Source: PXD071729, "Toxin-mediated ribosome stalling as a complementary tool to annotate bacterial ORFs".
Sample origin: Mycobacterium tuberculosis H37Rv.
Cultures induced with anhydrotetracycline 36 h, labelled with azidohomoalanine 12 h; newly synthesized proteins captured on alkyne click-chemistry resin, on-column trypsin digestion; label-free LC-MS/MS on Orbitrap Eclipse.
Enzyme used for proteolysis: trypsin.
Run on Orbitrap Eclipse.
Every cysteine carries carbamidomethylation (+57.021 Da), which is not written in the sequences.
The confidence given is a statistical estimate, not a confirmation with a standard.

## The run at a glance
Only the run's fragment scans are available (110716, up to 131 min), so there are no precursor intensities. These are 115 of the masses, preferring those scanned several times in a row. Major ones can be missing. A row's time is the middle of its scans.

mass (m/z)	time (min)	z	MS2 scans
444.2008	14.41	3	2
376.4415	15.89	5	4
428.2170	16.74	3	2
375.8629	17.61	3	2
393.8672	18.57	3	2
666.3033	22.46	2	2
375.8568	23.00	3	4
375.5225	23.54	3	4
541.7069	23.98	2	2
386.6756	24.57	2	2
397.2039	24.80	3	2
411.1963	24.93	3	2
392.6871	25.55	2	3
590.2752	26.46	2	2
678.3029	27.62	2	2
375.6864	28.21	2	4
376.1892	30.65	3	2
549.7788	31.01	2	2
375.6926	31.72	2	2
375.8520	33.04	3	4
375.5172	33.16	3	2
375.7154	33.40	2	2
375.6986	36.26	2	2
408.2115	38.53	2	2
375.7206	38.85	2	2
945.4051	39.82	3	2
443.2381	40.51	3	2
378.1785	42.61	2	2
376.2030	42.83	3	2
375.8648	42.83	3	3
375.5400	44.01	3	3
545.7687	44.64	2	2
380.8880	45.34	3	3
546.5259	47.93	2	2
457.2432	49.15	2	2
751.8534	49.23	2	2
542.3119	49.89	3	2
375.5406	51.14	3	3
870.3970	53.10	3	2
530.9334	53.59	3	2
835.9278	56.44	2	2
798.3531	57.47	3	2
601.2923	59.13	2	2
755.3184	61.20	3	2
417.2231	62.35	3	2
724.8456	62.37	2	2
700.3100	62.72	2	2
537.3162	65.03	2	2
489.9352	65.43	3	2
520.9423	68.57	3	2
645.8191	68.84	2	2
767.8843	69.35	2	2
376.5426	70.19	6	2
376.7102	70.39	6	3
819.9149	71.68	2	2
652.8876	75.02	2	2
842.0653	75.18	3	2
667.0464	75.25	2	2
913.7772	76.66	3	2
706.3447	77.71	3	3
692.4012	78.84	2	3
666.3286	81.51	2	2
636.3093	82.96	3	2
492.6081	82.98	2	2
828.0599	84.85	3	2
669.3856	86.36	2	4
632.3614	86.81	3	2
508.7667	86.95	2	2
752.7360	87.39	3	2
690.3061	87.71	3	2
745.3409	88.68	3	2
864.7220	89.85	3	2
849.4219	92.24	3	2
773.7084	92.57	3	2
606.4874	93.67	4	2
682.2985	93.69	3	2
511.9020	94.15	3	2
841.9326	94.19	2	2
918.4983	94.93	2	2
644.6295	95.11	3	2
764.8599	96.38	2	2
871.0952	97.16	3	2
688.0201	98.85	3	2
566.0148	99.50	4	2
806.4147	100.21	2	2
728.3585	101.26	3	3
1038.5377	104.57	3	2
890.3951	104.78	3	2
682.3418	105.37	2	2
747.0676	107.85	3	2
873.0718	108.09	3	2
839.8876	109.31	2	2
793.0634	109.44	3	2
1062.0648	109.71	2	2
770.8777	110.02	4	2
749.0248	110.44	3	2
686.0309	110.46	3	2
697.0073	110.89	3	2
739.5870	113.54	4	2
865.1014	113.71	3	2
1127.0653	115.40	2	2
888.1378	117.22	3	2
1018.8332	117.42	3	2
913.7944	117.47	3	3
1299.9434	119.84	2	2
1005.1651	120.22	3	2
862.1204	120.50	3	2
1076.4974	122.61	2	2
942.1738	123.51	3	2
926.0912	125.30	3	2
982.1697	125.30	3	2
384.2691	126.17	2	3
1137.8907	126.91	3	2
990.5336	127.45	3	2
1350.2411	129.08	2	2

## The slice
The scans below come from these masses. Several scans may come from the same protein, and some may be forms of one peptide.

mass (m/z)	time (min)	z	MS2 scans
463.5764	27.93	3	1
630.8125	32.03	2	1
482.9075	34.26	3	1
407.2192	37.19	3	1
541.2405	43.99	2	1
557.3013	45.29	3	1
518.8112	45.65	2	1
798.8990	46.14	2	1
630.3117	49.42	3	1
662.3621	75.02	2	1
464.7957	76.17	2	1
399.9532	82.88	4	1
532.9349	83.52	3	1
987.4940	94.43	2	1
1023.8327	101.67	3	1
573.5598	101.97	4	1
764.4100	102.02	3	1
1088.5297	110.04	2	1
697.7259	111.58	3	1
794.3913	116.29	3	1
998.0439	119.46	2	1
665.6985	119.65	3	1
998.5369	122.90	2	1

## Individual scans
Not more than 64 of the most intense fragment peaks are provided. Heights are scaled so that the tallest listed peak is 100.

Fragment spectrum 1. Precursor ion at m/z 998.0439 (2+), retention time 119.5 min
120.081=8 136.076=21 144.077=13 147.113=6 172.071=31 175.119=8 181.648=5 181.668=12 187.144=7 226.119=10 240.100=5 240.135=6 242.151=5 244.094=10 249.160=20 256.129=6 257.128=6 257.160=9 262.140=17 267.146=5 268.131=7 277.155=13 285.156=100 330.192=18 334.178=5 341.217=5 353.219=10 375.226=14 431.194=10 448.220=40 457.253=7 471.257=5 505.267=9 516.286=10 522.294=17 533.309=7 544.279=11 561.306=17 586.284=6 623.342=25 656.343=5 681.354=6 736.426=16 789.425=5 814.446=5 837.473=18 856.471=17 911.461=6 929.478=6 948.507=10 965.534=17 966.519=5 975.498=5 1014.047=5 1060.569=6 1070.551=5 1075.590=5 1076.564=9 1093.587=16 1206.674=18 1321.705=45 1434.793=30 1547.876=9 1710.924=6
Interpretation: NGIYIIDLQQTLTFIDK
ID confidence: confident
Other possibilities: none found
From: Small ribosomal subunit protein uS2 (rpsB, P9WH39)
Ions assigned: y1 +K 147.113, y2 +D 262.140, y3 +I 375.226, y4 +F 522.294, y5 +T 623.342, y6 +L 736.426, y7 +T 837.473, y8 +Q 965.534, y9 +Q 1093.587, y10 +L 1206.674, y11 +D 1321.705, y12 +I 1434.793, y13 +I 1547.876, y14 +Y 1710.924, b2 +NG 172.071, b3 +I 285.156, b4 +Y 448.220, b5 +I 561.306, b7 +ID 789.425, y4-NH3 505.267, y8-NH3 948.507, y9-H2O 1075.590, y9-NH3 1076.564, b3-H2O 267.146, b3-NH3 268.131, b4-NH3 431.194, b5-NH3 544.279, a2 144.077, a3 257.160, a5 533.309, internal-LQ 242.151, internal-IY-CO 249.160, internal-IY 277.155, internal-GIY 334.178, internal-LQQT 471.257, F immonium 120.081, Y immonium 136.076

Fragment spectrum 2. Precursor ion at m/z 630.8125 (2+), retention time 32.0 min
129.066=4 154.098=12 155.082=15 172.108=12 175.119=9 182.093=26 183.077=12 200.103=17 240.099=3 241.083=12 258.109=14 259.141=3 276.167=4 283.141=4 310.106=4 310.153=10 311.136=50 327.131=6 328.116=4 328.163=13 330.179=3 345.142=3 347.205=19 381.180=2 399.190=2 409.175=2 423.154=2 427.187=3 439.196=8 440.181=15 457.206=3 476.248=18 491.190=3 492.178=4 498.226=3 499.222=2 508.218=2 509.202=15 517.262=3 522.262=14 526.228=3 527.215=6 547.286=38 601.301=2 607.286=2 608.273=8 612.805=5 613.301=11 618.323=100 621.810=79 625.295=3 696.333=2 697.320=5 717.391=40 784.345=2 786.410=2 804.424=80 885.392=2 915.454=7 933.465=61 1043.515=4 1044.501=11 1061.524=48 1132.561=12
Interpretation: QAQESVAAEATR
ID confidence: confident
Other possibilities: none found
From: Small ribosomal subunit protein uS2 (rpsB, P9WH39)
Ions assigned: y1 +R 175.119, y2 +T 276.167, y3 +A 347.205, y4 +E 476.248, y5 +A 547.286, y6 +A 618.323, y7 +V 717.391, y8 +S 804.424, y9 +E 933.465, y10 +Q 1061.524, y11 +A 1132.561, b2 +QA 200.103, b3 +Q 328.163, b4 +E 457.206, y2-NH3 259.141, y3-NH3 330.179, y6-NH3 601.301, y8-H2O 786.410, y9-H2O 915.454, y10-H2O 1043.515, y10-NH3 1044.501, y10-H2O++ 522.262, b2-H2O 182.093, b2-NH3 183.077, b3-H2O 310.153, b3-NH3 311.136, b4-H2O 439.196, b4-NH3 440.181, b5-H2O 526.228, b5-NH3 527.215, b6-H2O 625.295, b7-H2O 696.333, b7-NH3 697.320, a2 172.108, parent-H2O++ 621.810, internal-QE-H2O 240.099, internal-QE 258.109, internal-QES-H2O 327.131, internal-QES 345.142

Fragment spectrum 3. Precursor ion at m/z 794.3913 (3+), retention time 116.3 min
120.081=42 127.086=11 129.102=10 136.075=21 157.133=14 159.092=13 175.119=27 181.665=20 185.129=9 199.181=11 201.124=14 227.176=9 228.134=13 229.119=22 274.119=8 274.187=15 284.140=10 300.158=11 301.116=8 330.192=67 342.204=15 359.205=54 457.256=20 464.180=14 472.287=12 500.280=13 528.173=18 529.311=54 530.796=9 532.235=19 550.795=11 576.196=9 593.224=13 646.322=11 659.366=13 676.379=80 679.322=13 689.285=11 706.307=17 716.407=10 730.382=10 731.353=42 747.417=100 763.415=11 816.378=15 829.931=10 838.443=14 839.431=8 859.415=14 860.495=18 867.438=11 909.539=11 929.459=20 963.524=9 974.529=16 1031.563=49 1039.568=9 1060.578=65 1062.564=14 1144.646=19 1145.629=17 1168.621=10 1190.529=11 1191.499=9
Interpretation: IDANYEPWTM[Oxidation]LGNLAFGLPSR
ID confidence: confident
Other possibilities: none found
From: Phthiodiolone/phenolphthiodiolone dimycocerosates ketoreductase (Rv2951c, P9WIB7) (or a close relative)
Ions assigned: y1 +R 175.119, y3 +PS 359.205, y4 +L 472.287, y5 +G 529.311, y6 +F 676.379, y7 +A 747.417, y8 +L 860.495, y10 +GN 1031.563, y11 +L 1144.646, y15++ 838.443, b2 +ID 229.119, b3 +A 300.158, b6 +NYE 706.307, y4-NH3++ 228.134, y7-NH3 730.382, y15-NH3++ 829.931, b6-NH3 689.285, a2 201.124, internal-LA-CO 157.133, internal-LA 185.129, internal-PW 284.140, internal-DAN 301.116, internal-DANY 464.180, F immonium 120.081, Y immonium 136.075, W immonium 159.092

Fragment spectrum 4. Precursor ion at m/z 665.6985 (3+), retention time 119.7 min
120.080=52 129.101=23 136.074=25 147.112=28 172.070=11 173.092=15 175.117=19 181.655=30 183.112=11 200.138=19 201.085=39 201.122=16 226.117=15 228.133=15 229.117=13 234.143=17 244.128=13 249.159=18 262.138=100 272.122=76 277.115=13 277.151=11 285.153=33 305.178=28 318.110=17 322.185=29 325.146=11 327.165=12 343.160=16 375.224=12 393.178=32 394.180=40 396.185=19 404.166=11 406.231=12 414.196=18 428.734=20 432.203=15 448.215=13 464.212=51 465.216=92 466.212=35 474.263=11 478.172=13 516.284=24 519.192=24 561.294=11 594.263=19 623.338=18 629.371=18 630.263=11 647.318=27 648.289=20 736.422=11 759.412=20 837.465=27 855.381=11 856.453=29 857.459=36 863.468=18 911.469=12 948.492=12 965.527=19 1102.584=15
The same neutral mass as scan 1, at another charge and at about the same time. Shared peaks include scan 1's b5, y1, y2, y3, y5, y6, y7 and y8.
Interpretation: NGIYIIDLQQTLTFIDK
ID confidence: confident
Other possibilities: none found
From: Small ribosomal subunit protein uS2 (rpsB, P9WH39)
Ions assigned: y1 +K 147.112, y2 +D 262.138, y3 +I 375.224, y5 +TF 623.338, y6 +L 736.422, y7 +T 837.465, y8 +Q 965.527, b2 +NG 172.070, b3 +I 285.153, b4 +Y 448.215, b5 +I 561.294, y1-H2O 129.101, y2-H2O 244.128, y8-NH3 948.492, y8-H2O++ 474.263, F immonium 120.080, Y immonium 136.074

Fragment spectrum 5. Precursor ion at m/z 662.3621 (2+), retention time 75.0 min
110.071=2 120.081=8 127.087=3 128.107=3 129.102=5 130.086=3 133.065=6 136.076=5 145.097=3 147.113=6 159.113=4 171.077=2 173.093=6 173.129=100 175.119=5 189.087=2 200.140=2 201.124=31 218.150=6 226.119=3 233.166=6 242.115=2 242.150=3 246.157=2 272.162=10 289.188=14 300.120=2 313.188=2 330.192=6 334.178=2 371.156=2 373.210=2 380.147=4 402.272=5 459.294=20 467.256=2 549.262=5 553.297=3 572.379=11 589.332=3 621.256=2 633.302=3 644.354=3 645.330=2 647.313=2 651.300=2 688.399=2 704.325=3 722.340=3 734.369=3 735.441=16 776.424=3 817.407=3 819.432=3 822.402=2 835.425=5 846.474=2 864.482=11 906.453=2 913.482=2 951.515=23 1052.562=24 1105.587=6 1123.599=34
Interpretation: SIATSEYLGIAAK
ID confidence: confident
Other possibilities: none found
From: Phthiodiolone/phenolphthiodiolone dimycocerosates ketoreductase (Rv2951c, P9WIB7) (or a close relative)
Ions assigned: y1 +K 147.113, y2 +A 218.150, y3 +A 289.188, y4 +I 402.272, y5 +G 459.294, y6 +L 572.379, y7 +Y 735.441, y8 +E 864.482, y9 +S 951.515, y10 +T 1052.562, y11 +A 1123.599, b2 +SI 201.124, b3 +A 272.162, b4 +T 373.210, y1-H2O 129.102, y1-NH3 130.086, y2-H2O 200.140, y8-H2O 846.474, y9-H2O++ 467.256, y11-H2O 1105.587, y11-H2O++ 553.297, a2 173.129, internal-AT-CO 145.097, internal-TS-H2O 171.077, internal-AT 173.093, internal-TS 189.087, internal-GIA 242.150, internal-GIAA 313.188, internal-YLG 334.178, internal-SEY 380.147, Y immonium 136.076

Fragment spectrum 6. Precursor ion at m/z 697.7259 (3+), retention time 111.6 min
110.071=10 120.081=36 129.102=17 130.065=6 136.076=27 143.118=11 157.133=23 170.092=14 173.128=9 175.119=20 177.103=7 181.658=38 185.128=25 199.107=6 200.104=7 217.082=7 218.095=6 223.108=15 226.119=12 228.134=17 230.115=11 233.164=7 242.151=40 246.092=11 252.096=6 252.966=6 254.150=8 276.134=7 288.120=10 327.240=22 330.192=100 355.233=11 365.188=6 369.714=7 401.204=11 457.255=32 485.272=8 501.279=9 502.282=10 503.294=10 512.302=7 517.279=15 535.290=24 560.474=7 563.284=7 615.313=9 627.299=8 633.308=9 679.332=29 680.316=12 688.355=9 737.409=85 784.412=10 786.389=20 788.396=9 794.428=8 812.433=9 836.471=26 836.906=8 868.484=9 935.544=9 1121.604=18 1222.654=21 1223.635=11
Interpretation: no reliable match

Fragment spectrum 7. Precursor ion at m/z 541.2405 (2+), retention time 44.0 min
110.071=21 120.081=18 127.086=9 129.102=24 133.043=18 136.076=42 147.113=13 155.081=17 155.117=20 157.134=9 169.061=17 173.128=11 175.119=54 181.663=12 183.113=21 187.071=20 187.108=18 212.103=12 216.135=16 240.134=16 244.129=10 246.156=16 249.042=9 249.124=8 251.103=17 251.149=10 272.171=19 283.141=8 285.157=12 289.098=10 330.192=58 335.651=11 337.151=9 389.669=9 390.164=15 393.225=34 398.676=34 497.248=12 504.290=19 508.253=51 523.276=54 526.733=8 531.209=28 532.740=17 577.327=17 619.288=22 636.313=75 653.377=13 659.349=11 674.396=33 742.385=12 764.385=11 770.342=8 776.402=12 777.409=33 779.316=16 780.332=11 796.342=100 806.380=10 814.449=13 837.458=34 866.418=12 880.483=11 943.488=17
Interpretation: EGVCQDFAR
ID confidence: confident
Other possibilities: none found
From: Uncharacterized protein Rv2569c (Rv2569c, P9WL93)
Ions assigned: y1 +R 175.119, y2 +A 246.156, y3 +F 393.225, y4 +D 508.253, y5 +Q 636.313, y6 +C 796.342, y6++ 398.676, b2 +EG 187.071, y5-NH3 619.288, y6-NH3 779.316, y6-H2O++ 389.669, y6-NH3++ 390.164, b2-H2O 169.061, F immonium 120.081, C(cam) immonium 133.043

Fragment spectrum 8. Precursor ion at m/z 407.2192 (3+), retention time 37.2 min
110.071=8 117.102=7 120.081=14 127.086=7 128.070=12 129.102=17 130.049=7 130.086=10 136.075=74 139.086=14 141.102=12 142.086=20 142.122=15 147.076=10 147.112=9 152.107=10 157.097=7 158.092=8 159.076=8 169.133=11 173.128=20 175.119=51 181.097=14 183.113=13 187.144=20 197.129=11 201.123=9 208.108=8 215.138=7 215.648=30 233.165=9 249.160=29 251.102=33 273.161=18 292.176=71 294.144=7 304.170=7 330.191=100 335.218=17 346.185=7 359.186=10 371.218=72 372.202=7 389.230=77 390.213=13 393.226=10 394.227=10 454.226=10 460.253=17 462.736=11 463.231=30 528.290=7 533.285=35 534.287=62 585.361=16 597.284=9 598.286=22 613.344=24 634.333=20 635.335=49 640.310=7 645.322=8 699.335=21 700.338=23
Interpretation: SLGAALREAM[Oxidation]GK
ID confidence: possible
Other possibilities: none found
Ions assigned: y1 +K 147.112, b2 +SL 201.123, y1-H2O 129.102, y1-NH3 130.086, b2-H2O 183.113, a2 173.128

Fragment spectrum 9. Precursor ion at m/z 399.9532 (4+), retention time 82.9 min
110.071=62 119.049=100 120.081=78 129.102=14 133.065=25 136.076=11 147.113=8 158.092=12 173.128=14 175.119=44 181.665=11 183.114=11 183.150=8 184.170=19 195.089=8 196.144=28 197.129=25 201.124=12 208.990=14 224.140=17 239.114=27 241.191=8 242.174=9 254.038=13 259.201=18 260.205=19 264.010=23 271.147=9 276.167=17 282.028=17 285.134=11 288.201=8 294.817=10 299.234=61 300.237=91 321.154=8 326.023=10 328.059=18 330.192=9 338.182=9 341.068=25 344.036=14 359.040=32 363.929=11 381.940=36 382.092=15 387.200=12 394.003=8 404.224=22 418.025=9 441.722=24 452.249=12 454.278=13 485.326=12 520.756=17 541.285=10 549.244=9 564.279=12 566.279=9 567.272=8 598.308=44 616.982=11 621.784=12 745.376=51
Interpretation: QLLDSGTHFGHQTR
ID confidence: confident
Other possibilities: none found
From: Small ribosomal subunit protein uS2 (rpsB, P9WH39)
Ions assigned: y1 +R 175.119, y2 +T 276.167, y3 +Q 404.224, y4 +H 541.285, y4++ 271.147, y5 +G 598.308, y6 +F 745.376, y7++ +H 441.722, y7+++ 294.817, y9++ +GT 520.756, y11++ +DS 621.784, y1-NH3 158.092, y3-NH3 387.200, b2-H2O 224.140, b4-H2O 452.249, H immonium 110.071, F immonium 120.081

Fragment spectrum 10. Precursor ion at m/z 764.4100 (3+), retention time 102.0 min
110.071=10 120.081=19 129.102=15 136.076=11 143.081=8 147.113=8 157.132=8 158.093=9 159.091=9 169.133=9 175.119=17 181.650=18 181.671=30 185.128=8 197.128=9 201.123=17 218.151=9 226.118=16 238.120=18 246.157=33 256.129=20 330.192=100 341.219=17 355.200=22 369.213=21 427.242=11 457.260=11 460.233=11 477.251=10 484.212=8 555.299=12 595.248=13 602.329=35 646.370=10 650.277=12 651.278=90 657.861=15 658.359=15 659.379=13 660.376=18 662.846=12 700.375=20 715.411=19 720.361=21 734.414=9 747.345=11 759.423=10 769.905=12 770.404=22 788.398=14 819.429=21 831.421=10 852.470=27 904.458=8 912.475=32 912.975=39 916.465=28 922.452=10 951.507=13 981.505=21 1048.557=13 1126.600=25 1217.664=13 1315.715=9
Interpretation: VPSAIWVVDTNKEHIAVGEAR
ID confidence: confident
Other possibilities: none found
From: Small ribosomal subunit protein uS2 (rpsB, P9WH39)
Ions assigned: y1 +R 175.119, y2 +A 246.157, y6 602.329, y7 +I 715.411, y8 +H 852.470, y9 +E 981.505, y10++ +K 555.299, y12++ +TN 662.846, y13++ +D 720.361, y14++ +V 769.905, y15++ +V 819.429, y16++ +W 912.475, b2 +VP 197.128, b4 +SA 355.200, y1-NH3 158.093, a2 169.133, internal-PSA-H2O 238.120, internal-PSA 256.129, internal-IAVG 341.219, internal-PSAI 369.213, H immonium 110.071, W immonium 159.091, y14++ isotope 770.404, y16++ isotope 912.975

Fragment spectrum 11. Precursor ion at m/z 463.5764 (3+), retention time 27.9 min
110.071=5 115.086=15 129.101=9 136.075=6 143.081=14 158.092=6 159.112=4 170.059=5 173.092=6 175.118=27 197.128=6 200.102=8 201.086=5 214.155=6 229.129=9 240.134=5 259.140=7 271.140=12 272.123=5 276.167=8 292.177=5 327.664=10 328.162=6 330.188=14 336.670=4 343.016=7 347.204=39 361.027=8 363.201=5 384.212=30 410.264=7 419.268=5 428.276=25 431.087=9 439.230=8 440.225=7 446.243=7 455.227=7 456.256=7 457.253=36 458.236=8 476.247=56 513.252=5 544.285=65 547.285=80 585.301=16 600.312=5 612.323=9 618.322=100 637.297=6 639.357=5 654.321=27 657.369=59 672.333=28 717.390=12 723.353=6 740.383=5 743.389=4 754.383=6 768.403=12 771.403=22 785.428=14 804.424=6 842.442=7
Against scan 2, the neutral mass is about 128.10 Da heavier. Recurring here: scan 2's y1, y2, y3, y4, y5, y6, y7 and y8. Moved by the same mass: that scan's b3 to 456.256 (b4 here), b4 to 585.301 (b5 here).
Interpretation: KQAQESVAAEATR
ID confidence: confident
Other possibilities: none found
From: Small ribosomal subunit protein uS2 (rpsB, P9WH39)
Ions assigned: y1 +R 175.118, y2 +T 276.167, y3 +A 347.204, y4 +E 476.247, y5 +A 547.285, y6 +A 618.322, y7 +V 717.390, y8 +S 804.424, b4 456.256, b5 +E 585.301, b6 +S 672.333, b6++ 336.670, b7 +V 771.403, b8 +A 842.442, y1-NH3 158.092, y2-NH3 259.140, y4-H2O 458.236, y6-H2O 600.312, b2-NH3 240.134, b4-NH3 439.230, b6-H2O 654.321, b6-H2O++ 327.664, b10-NH3++ 513.252, internal-AT 173.092, internal-QA 200.102, internal-AE 201.086, internal-AAE 272.123, internal-QAQ 328.162
Likely interfering peptide: AAQLSPNAR (2+, m/z 464.25): b2 143.081, b3 271.140, y4 457.253, y5 544.285, y6 657.369, y7 785.428

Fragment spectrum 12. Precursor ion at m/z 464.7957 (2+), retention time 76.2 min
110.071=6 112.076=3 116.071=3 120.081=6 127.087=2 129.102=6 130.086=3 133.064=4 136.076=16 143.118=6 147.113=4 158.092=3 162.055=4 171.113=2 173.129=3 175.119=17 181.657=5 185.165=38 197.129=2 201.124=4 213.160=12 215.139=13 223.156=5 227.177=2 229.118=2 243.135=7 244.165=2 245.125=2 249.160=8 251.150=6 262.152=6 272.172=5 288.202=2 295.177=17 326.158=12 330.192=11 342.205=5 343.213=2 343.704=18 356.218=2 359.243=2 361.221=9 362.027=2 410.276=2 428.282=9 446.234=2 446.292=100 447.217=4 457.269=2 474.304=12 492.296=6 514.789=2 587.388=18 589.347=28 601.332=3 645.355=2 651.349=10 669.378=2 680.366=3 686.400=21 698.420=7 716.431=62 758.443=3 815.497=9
Interpretation: LVELLVSR
ID confidence: confident
Other possibilities: none found
From: Conserved protein (Rv0052, I6Y6S3)
Ions assigned: y1 +R 175.119, y2 +S 262.152, y3 +V 361.221, y4 +L 474.304, y5 +L 587.388, y6 +E 716.431, y7 +V 815.497, b2 +LV 213.160, b3 +E 342.205, y1-NH3 158.092, y2-NH3 245.125, y3-H2O 343.213, y6-H2O 698.420, a2 185.165, internal-ELL 356.218

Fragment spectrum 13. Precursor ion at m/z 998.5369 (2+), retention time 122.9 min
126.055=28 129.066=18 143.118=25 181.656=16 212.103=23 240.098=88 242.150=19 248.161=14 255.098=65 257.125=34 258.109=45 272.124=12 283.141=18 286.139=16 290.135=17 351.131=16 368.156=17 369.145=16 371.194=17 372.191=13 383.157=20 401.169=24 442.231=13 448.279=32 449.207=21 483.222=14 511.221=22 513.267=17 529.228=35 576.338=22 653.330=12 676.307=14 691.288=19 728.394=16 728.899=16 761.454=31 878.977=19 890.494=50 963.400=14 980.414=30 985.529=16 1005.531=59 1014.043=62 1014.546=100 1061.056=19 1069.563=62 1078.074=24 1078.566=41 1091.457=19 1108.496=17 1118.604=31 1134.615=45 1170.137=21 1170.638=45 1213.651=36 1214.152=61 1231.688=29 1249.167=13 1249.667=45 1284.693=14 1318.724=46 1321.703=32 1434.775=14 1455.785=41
Interpretation: N[Deamidated]GIYIIDLQQTLTFIDK
ID confidence: possible
Other possibilities: none found
From: Small ribosomal subunit protein uS2 (rpsB, P9WH39), if the peptide is right
Ions assigned: y11 1321.703, y12 +I 1434.775, b3 +N[Deamidated]GI 286.139, b4 +Y 449.207

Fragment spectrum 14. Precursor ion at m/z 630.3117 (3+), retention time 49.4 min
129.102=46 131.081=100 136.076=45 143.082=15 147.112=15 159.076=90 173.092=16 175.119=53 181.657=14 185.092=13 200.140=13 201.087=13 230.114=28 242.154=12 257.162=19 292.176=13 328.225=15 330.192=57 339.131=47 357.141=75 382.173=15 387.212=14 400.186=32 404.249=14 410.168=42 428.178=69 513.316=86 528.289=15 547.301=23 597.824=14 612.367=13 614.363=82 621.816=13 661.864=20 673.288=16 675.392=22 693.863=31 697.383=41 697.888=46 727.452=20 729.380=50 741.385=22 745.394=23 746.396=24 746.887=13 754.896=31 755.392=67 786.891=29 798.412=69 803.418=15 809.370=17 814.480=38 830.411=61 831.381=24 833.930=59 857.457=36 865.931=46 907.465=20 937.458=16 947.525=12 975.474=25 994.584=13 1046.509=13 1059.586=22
Interpretation: SAASDAGRDPM[Oxidation]SITPAAVR
ID confidence: confident
Other possibilities: none found
From: Phthiodiolone/phenolphthiodiolone dimycocerosates ketoreductase (Rv2951c, P9WIB7) (or a close relative)
Ions assigned: y1 +R 175.119, y5 513.316, y5++ 257.162, y6 +T 614.363, y7 +I 727.452, y8 +S 814.480, y13++ 693.863, y14++ +A 729.380, y15++ +D 786.891, y16++ +S 830.411, y17++ +A 865.931, b2 +SA 159.076, b3 +A 230.114, y13-CH4SO++ 661.864, y14-CH4SO++ 697.383, y15-CH4SO++ 754.896, y16-CH4SO++ 798.412, y17-CH4SO++ 833.930, a2 131.081, y14-CH4SO++ isotope 697.888

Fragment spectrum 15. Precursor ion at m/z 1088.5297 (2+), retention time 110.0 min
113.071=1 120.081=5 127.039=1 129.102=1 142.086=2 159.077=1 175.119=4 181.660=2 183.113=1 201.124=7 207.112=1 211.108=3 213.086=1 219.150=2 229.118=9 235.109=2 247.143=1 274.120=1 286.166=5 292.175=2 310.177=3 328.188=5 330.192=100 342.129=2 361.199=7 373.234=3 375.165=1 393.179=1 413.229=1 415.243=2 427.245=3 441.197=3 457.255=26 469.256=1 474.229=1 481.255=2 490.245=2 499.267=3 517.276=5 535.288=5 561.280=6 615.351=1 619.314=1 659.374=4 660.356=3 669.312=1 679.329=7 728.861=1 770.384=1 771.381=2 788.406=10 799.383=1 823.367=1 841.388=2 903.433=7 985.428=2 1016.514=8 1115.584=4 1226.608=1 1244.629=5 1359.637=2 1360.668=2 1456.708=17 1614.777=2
Interpretation: EVVFSGTPDEVIDQVAEWR
ID confidence: confident
Other possibilities: none found
From: Phthiodiolone/phenolphthiodiolone dimycocerosates ketoreductase (Rv2951c, P9WIB7) (or a close relative)
Ions assigned: y1 +R 175.119, y2 +W 361.199, y3 +E 490.245, y4 +A 561.280, y5 +V 660.356, y6 +Q 788.406, y7 +D 903.433, y8 +I 1016.514, y9 +V 1115.584, y10 +E 1244.629, y12 +PD 1456.708, y12++ 728.861, y14 +GT 1614.777, b2 +EV 229.118, b3 +V 328.188, b6 +FSG 619.314, y6-NH3 771.381, y10-H2O 1226.608, b2-H2O 211.108, b3-H2O 310.177, a2 201.124, internal-PDE 342.129, internal-FSGT 393.179, internal-PDEV 441.197, internal-PDEVID 669.312, F immonium 120.081

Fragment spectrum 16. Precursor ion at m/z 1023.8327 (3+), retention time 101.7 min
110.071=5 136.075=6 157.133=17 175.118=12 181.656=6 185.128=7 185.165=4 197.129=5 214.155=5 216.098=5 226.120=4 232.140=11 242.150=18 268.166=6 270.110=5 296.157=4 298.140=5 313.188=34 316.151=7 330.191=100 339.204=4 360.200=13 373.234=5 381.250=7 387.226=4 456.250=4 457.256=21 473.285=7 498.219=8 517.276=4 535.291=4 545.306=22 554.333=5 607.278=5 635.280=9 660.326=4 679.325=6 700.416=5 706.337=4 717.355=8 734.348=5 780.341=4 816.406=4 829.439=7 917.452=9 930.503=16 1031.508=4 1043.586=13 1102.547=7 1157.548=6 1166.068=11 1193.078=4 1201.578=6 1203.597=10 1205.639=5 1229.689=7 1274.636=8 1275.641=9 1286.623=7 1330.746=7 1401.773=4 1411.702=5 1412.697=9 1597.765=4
Interpretation: VTDVSYDGQGCSISQAATSVLTEQVIGQR
ID confidence: probable
Other possibilities: none found
From: Possible nitrogen fixation related protein (Rv1465, O53156)
Ions assigned: y1 +R 175.118, y3 +GQ 360.200, y4 +I 473.285, y6 +QV 700.416, y8 +TE 930.503, y9 +L 1043.586, y11 +SV 1229.689, y12 +T 1330.746, y13 +A 1401.773, b3 +VTD 316.151, b7 780.341, b3-H2O 298.140, Y immonium 136.075
Likely interfering peptide: AIQLAGLAPGDIDHVNAHATGTQVGDLAEGR (3+, m/z 1023.19): b2 185.128, y2 232.140, b3 313.188, y5 545.306, b6 554.333, y7 717.355, y11 1102.547, y12 1203.597, y13 1274.636, y14 1411.702

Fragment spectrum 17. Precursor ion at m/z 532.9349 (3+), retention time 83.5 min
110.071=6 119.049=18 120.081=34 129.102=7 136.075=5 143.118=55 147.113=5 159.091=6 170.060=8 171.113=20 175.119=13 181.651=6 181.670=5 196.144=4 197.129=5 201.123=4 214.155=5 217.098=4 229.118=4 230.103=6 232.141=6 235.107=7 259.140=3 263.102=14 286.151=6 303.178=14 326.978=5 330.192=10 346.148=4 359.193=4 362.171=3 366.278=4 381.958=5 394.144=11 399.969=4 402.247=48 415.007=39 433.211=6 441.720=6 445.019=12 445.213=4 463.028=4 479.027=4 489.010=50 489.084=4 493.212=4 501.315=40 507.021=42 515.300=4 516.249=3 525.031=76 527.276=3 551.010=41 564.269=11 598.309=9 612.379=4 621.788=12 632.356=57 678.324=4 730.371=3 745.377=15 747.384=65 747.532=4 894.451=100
Same neutral mass as scan 9, in a different charge state. The peaks in common include scan 9's y1, y5, y6, y7++ and y11++.
Interpretation: QLLDSGTHFGHQTR
ID confidence: probable
Other possibilities: none found
From: Small ribosomal subunit protein uS2 (rpsB, P9WH39)
Ions assigned: y1 +R 175.119, y5 598.309, y6 +F 745.377, y7++ +H 441.720, y10++ +SGT 564.269, y11++ +D 621.788, y12++ +L 678.324, y2-NH3 259.140, y7-NH3++ 433.211, a2 214.155, H immonium 110.071, F immonium 120.081
Likely interfering peptide: AVFDMVVAGR (2+, m/z 532.78): b2 171.113, y2 232.141, y3 303.178, y4 402.247, y5 501.315, y6 632.356, y7 747.384, y8 894.451

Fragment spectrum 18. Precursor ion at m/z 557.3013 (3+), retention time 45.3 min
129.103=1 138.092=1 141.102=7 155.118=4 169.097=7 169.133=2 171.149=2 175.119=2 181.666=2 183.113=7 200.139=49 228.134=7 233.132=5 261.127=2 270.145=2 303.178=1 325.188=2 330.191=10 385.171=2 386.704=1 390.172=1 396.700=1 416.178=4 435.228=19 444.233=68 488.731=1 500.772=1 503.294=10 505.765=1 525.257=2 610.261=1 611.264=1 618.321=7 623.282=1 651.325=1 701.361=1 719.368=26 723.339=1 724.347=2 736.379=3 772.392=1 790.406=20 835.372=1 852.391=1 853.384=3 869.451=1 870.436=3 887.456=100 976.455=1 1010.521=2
Interpretation: unidentified

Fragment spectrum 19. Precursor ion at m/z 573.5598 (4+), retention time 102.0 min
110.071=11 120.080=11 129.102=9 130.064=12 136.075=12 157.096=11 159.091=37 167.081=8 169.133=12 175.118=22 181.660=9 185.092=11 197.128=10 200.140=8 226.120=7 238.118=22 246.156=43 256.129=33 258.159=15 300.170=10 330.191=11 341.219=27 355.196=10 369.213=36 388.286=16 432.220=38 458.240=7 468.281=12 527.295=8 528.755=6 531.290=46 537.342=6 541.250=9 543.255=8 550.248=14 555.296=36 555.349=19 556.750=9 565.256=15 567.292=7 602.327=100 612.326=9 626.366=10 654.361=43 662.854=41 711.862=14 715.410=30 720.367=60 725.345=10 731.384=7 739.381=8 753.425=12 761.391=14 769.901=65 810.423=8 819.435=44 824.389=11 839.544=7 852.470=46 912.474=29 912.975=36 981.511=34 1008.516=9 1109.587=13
The same neutral mass as scan 10, at another charge and at about the same time. The peaks in common include scan 10's y6, y7, y8, y9, y12++, y14++, y15++ and y16++.
Interpretation: VPSAIWVVDTNKEHIAVGEAR
ID confidence: confident
Other possibilities: none found
From: Small ribosomal subunit protein uS2 (rpsB, P9WH39)
Ions assigned: y1 +R 175.118, y2 +A 246.156, y4 +GE 432.220, y5 +V 531.290, y6 +A 602.327, y7 +I 715.410, y8 +H 852.470, y9 +E 981.511, y11++ +NK 612.326, y12++ +T 662.854, y14++ +VD 769.901, y15++ +V 819.435, y16++ +W 912.474, y20+++ 731.384, b2 +VP 197.128, b4 +SA 355.196, b5 +I 468.281, b6 +W 654.361, b7 +V 753.425, y14-NH3++ 761.391, y15-H2O++ 810.423, b13-NH3++ 711.862, a2 169.133, a6 626.366, internal-VG-CO 129.102, internal-VG 157.096, internal-PS-H2O 167.081, internal-PS 185.092, internal-PSA-H2O 238.118, internal-PSA 256.129, internal-IW 300.170, internal-IAVG 341.219, internal-PSAI 369.213, internal-SAIW 458.240, internal-PSAIW 555.296, H immonium 110.071, W immonium 159.091, y16++ isotope 912.975

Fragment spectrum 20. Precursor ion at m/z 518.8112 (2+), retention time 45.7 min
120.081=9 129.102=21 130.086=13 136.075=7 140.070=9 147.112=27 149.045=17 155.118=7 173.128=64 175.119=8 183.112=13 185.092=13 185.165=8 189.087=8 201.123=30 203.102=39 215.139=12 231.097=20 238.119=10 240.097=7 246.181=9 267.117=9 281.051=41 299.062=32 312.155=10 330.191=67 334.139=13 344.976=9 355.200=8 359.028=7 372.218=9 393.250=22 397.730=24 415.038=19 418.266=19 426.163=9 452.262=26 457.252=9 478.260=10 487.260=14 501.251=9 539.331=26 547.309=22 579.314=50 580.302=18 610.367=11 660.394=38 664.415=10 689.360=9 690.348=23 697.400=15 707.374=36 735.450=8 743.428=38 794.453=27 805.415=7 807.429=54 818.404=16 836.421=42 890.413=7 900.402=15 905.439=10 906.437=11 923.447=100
Interpretation: TVTAVLPHAK
ID confidence: confident
Other possibilities: none found
From: Phthiodiolone/phenolphthiodiolone dimycocerosates ketoreductase (Rv2951c, P9WIB7) (or a close relative)
Ions assigned: y1 +K 147.112, y4 +PHA 452.262, y6 +VL 664.415, y7 +A 735.450, b2 +TV 201.123, y1-H2O 129.102, y1-NH3 130.086, b2-H2O 183.112, b4-H2O 355.200, a2 173.128
Likely interfering peptide: LSEQGEFVK (2+, m/z 518.77): y2 246.181, y3 393.250, y5 579.314, y6 707.374, y8 923.447

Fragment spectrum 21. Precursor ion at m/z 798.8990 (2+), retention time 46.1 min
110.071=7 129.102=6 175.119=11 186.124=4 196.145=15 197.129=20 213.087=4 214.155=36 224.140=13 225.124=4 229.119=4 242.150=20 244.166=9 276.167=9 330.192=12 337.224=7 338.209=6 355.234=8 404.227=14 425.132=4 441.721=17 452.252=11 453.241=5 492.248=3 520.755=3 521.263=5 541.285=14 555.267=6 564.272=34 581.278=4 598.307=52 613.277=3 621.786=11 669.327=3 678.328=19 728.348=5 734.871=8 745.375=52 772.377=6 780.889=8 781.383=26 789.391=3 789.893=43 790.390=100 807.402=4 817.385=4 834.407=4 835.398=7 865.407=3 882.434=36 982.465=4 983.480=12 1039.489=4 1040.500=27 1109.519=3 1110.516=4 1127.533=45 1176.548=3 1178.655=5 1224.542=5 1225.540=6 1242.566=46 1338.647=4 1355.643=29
The same neutral mass as scan 9, in a different charge state, but 37 min earlier. The peaks in common include that scan's y2, y3, y4, y5, y6, y7++, y9++ and y11++.
Interpretation: QLLDSGTHFGHQTR
ID confidence: confident
Other possibilities: none found
From: Small ribosomal subunit protein uS2 (rpsB, P9WH39)
Ions assigned: y1 +R 175.119, y2 +T 276.167, y3 +Q 404.227, y4 +H 541.285, y5 +G 598.307, y6 +F 745.375, y7 +H 882.434, y7++ 441.721, y8 +T 983.480, y8++ 492.248, y9 +G 1040.500, y9++ 520.755, y10 +S 1127.533, y10++ 564.272, y11 +D 1242.566, y11++ 621.786, y12 +L 1355.643, y12++ 678.328, y13++ +L 734.871, b2 +QL 242.150, b3 +L 355.234, y5-NH3 581.278, y6-NH3 728.348, y7-NH3 865.407, y10-H2O 1109.519, y10-NH3 1110.516, y10-H2O++ 555.267, y11-H2O 1224.542, y11-NH3 1225.540, y11-NH3++ 613.277, y12-H2O++ 669.327, b2-H2O 224.140, b2-NH3 225.124, b3-H2O 337.224, b3-NH3 338.209, b4-H2O 452.252, b8-H2O 834.407, b8-NH3 835.398, b9-NH3 982.465, b10-NH3 1039.489, b11-NH3 1176.548, a2 214.155, parent-H2O++ 789.893, parent-NH3++ 790.390, internal-LD 229.119, H immonium 110.071

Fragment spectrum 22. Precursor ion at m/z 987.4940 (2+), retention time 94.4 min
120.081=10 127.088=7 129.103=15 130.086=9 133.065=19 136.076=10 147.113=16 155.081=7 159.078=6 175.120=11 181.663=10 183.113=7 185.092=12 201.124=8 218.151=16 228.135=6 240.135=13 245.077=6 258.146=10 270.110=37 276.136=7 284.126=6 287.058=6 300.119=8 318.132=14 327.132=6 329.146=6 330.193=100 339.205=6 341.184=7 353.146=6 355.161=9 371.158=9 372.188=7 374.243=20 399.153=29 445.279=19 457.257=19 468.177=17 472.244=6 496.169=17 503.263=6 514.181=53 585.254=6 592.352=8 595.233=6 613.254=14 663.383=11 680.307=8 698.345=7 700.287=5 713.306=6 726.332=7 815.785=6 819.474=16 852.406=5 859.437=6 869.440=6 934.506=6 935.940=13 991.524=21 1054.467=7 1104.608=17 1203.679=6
Interpretation: GTVPGDEDVLGDGVAFAGVAK
ID confidence: confident
Other possibilities: none found
From: Possible nitrogen fixation related protein (Rv1465, O53156)
Ions assigned: y1 +K 147.113, y2 +A 218.151, y4 +GV 374.243, y5 +A 445.279, y6 +F 592.352, y7 +A 663.383, y9 +GV 819.474, y10 +D 934.506, y11 +G 991.524, y12 +L 1104.608, y13 +V 1203.679, b2 +GT 159.078, b3 +V 258.146, y1-H2O 129.103, y1-NH3 130.086, y2-NH3 201.124, b3-H2O 240.135, internal-GVA 228.135, internal-PGD 270.110, internal-FAG 276.136, internal-GDGV 329.146, internal-PGDE 399.153, internal-PGDED 514.181, F immonium 120.081

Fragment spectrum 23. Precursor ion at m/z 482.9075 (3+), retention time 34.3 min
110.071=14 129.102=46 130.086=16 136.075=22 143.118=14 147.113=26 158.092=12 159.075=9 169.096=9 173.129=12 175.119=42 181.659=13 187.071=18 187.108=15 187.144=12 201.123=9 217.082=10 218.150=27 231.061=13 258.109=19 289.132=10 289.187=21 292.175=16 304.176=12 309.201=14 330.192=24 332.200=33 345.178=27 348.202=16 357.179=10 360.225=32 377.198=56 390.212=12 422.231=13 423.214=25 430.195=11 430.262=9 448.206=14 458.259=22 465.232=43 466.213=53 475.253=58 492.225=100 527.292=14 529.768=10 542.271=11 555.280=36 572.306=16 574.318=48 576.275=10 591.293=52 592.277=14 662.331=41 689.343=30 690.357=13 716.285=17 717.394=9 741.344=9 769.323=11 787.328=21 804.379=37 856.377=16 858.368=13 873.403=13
Interpretation: KTDLNAN[Deamidated]DVDAAAK
ID confidence: confident
Other possibilities: none found
From: Large ribosomal subunit protein uL11 (rplK, P9WHE5)
Ions assigned: y1 +K 147.113, y2 +A 218.150, y3 +A 289.187, y4 +A 360.225, y5 +D 475.253, y6 +V 574.318, y7 +D 689.343, y8 +N[Deamidated] 804.379, b3 +KTD 345.178, b4 +L 458.259, b5 +N 572.306, b8 +AN[Deamidated]D 873.403, y1-H2O 129.102, y1-NH3 130.086, y2-NH3 201.123, b5-NH3 555.280, b7-NH3 741.344, b8-NH3 856.377, internal-DAA 258.109, internal-VDAA 357.179

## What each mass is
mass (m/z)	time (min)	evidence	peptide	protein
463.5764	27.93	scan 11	KQAQESVAAEATR	rpsB
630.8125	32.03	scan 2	QAQESVAAEATR	rpsB
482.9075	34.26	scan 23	KTDLNAN[Deamidated]DVDAAAK	rplK
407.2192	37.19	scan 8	SLGAALREAM[Oxidation]GK (uncertain)	-
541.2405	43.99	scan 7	EGVCQDFAR	Rv2569c
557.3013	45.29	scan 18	unknown	-
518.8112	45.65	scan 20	TVTAVLPHAK	Rv2951c (or a close relative)
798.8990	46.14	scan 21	QLLDSGTHFGHQTR	rpsB
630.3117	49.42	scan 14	SAASDAGRDPM[Oxidation]SITPAAVR	Rv2951c (or a close relative)
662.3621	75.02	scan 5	SIATSEYLGIAAK	Rv2951c (or a close relative)
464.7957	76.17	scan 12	LVELLVSR	Conserved protein (I6Y6S3)
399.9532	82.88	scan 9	QLLDSGTHFGHQTR	rpsB
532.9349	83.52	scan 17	QLLDSGTHFGHQTR	rpsB
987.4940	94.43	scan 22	GTVPGDEDVLGDGVAFAGVAK	Possible nitrogen fixation related protein (O53156)
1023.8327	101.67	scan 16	VTDVSYDGQGCSISQAATSVLTEQVIGQR	Possible nitrogen fixation related protein (O53156)
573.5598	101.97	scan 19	VPSAIWVVDTNKEHIAVGEAR	rpsB
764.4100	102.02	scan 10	VPSAIWVVDTNKEHIAVGEAR	rpsB
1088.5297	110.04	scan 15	EVVFSGTPDEVIDQVAEWR	Rv2951c (or a close relative)
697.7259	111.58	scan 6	unknown	-
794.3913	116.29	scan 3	IDANYEPWTM[Oxidation]LGNLAFGLPSR	Rv2951c (or a close relative)
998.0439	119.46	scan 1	NGIYIIDLQQTLTFIDK	rpsB
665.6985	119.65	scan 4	NGIYIIDLQQTLTFIDK	rpsB
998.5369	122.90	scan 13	N[Deamidated]GIYIIDLQQTLTFIDK (only a guess)	rpsB, if the peptide is right

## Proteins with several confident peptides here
- Scans 1, 2, 4, 9, 10, 11, 17, 19 and 21: 5 peptides of Small ribosomal subunit protein uS2 (rpsB, P9WH39). These scans cover residues 8-21, 36-52, 74-86 and 157-177 of its 287 residues. Scan 13 may belong here too.
- Scans 3, 5, 14, 15 and 20: 5 peptides of Phthiodiolone/phenolphthiodiolone dimycocerosates ketoreductase (Rv2951c, P9WIB7). These scans cover residues 51-63, 68-88, 231-249, 324-342 and 364-373 of its 381 residues. Each could also come from a close relative.
- Scans 16 and 22: 2 peptides of Possible nitrogen fixation related protein (Rv1465, O53156). These scans cover residues 57-85 and 104-124 of its 162 residues.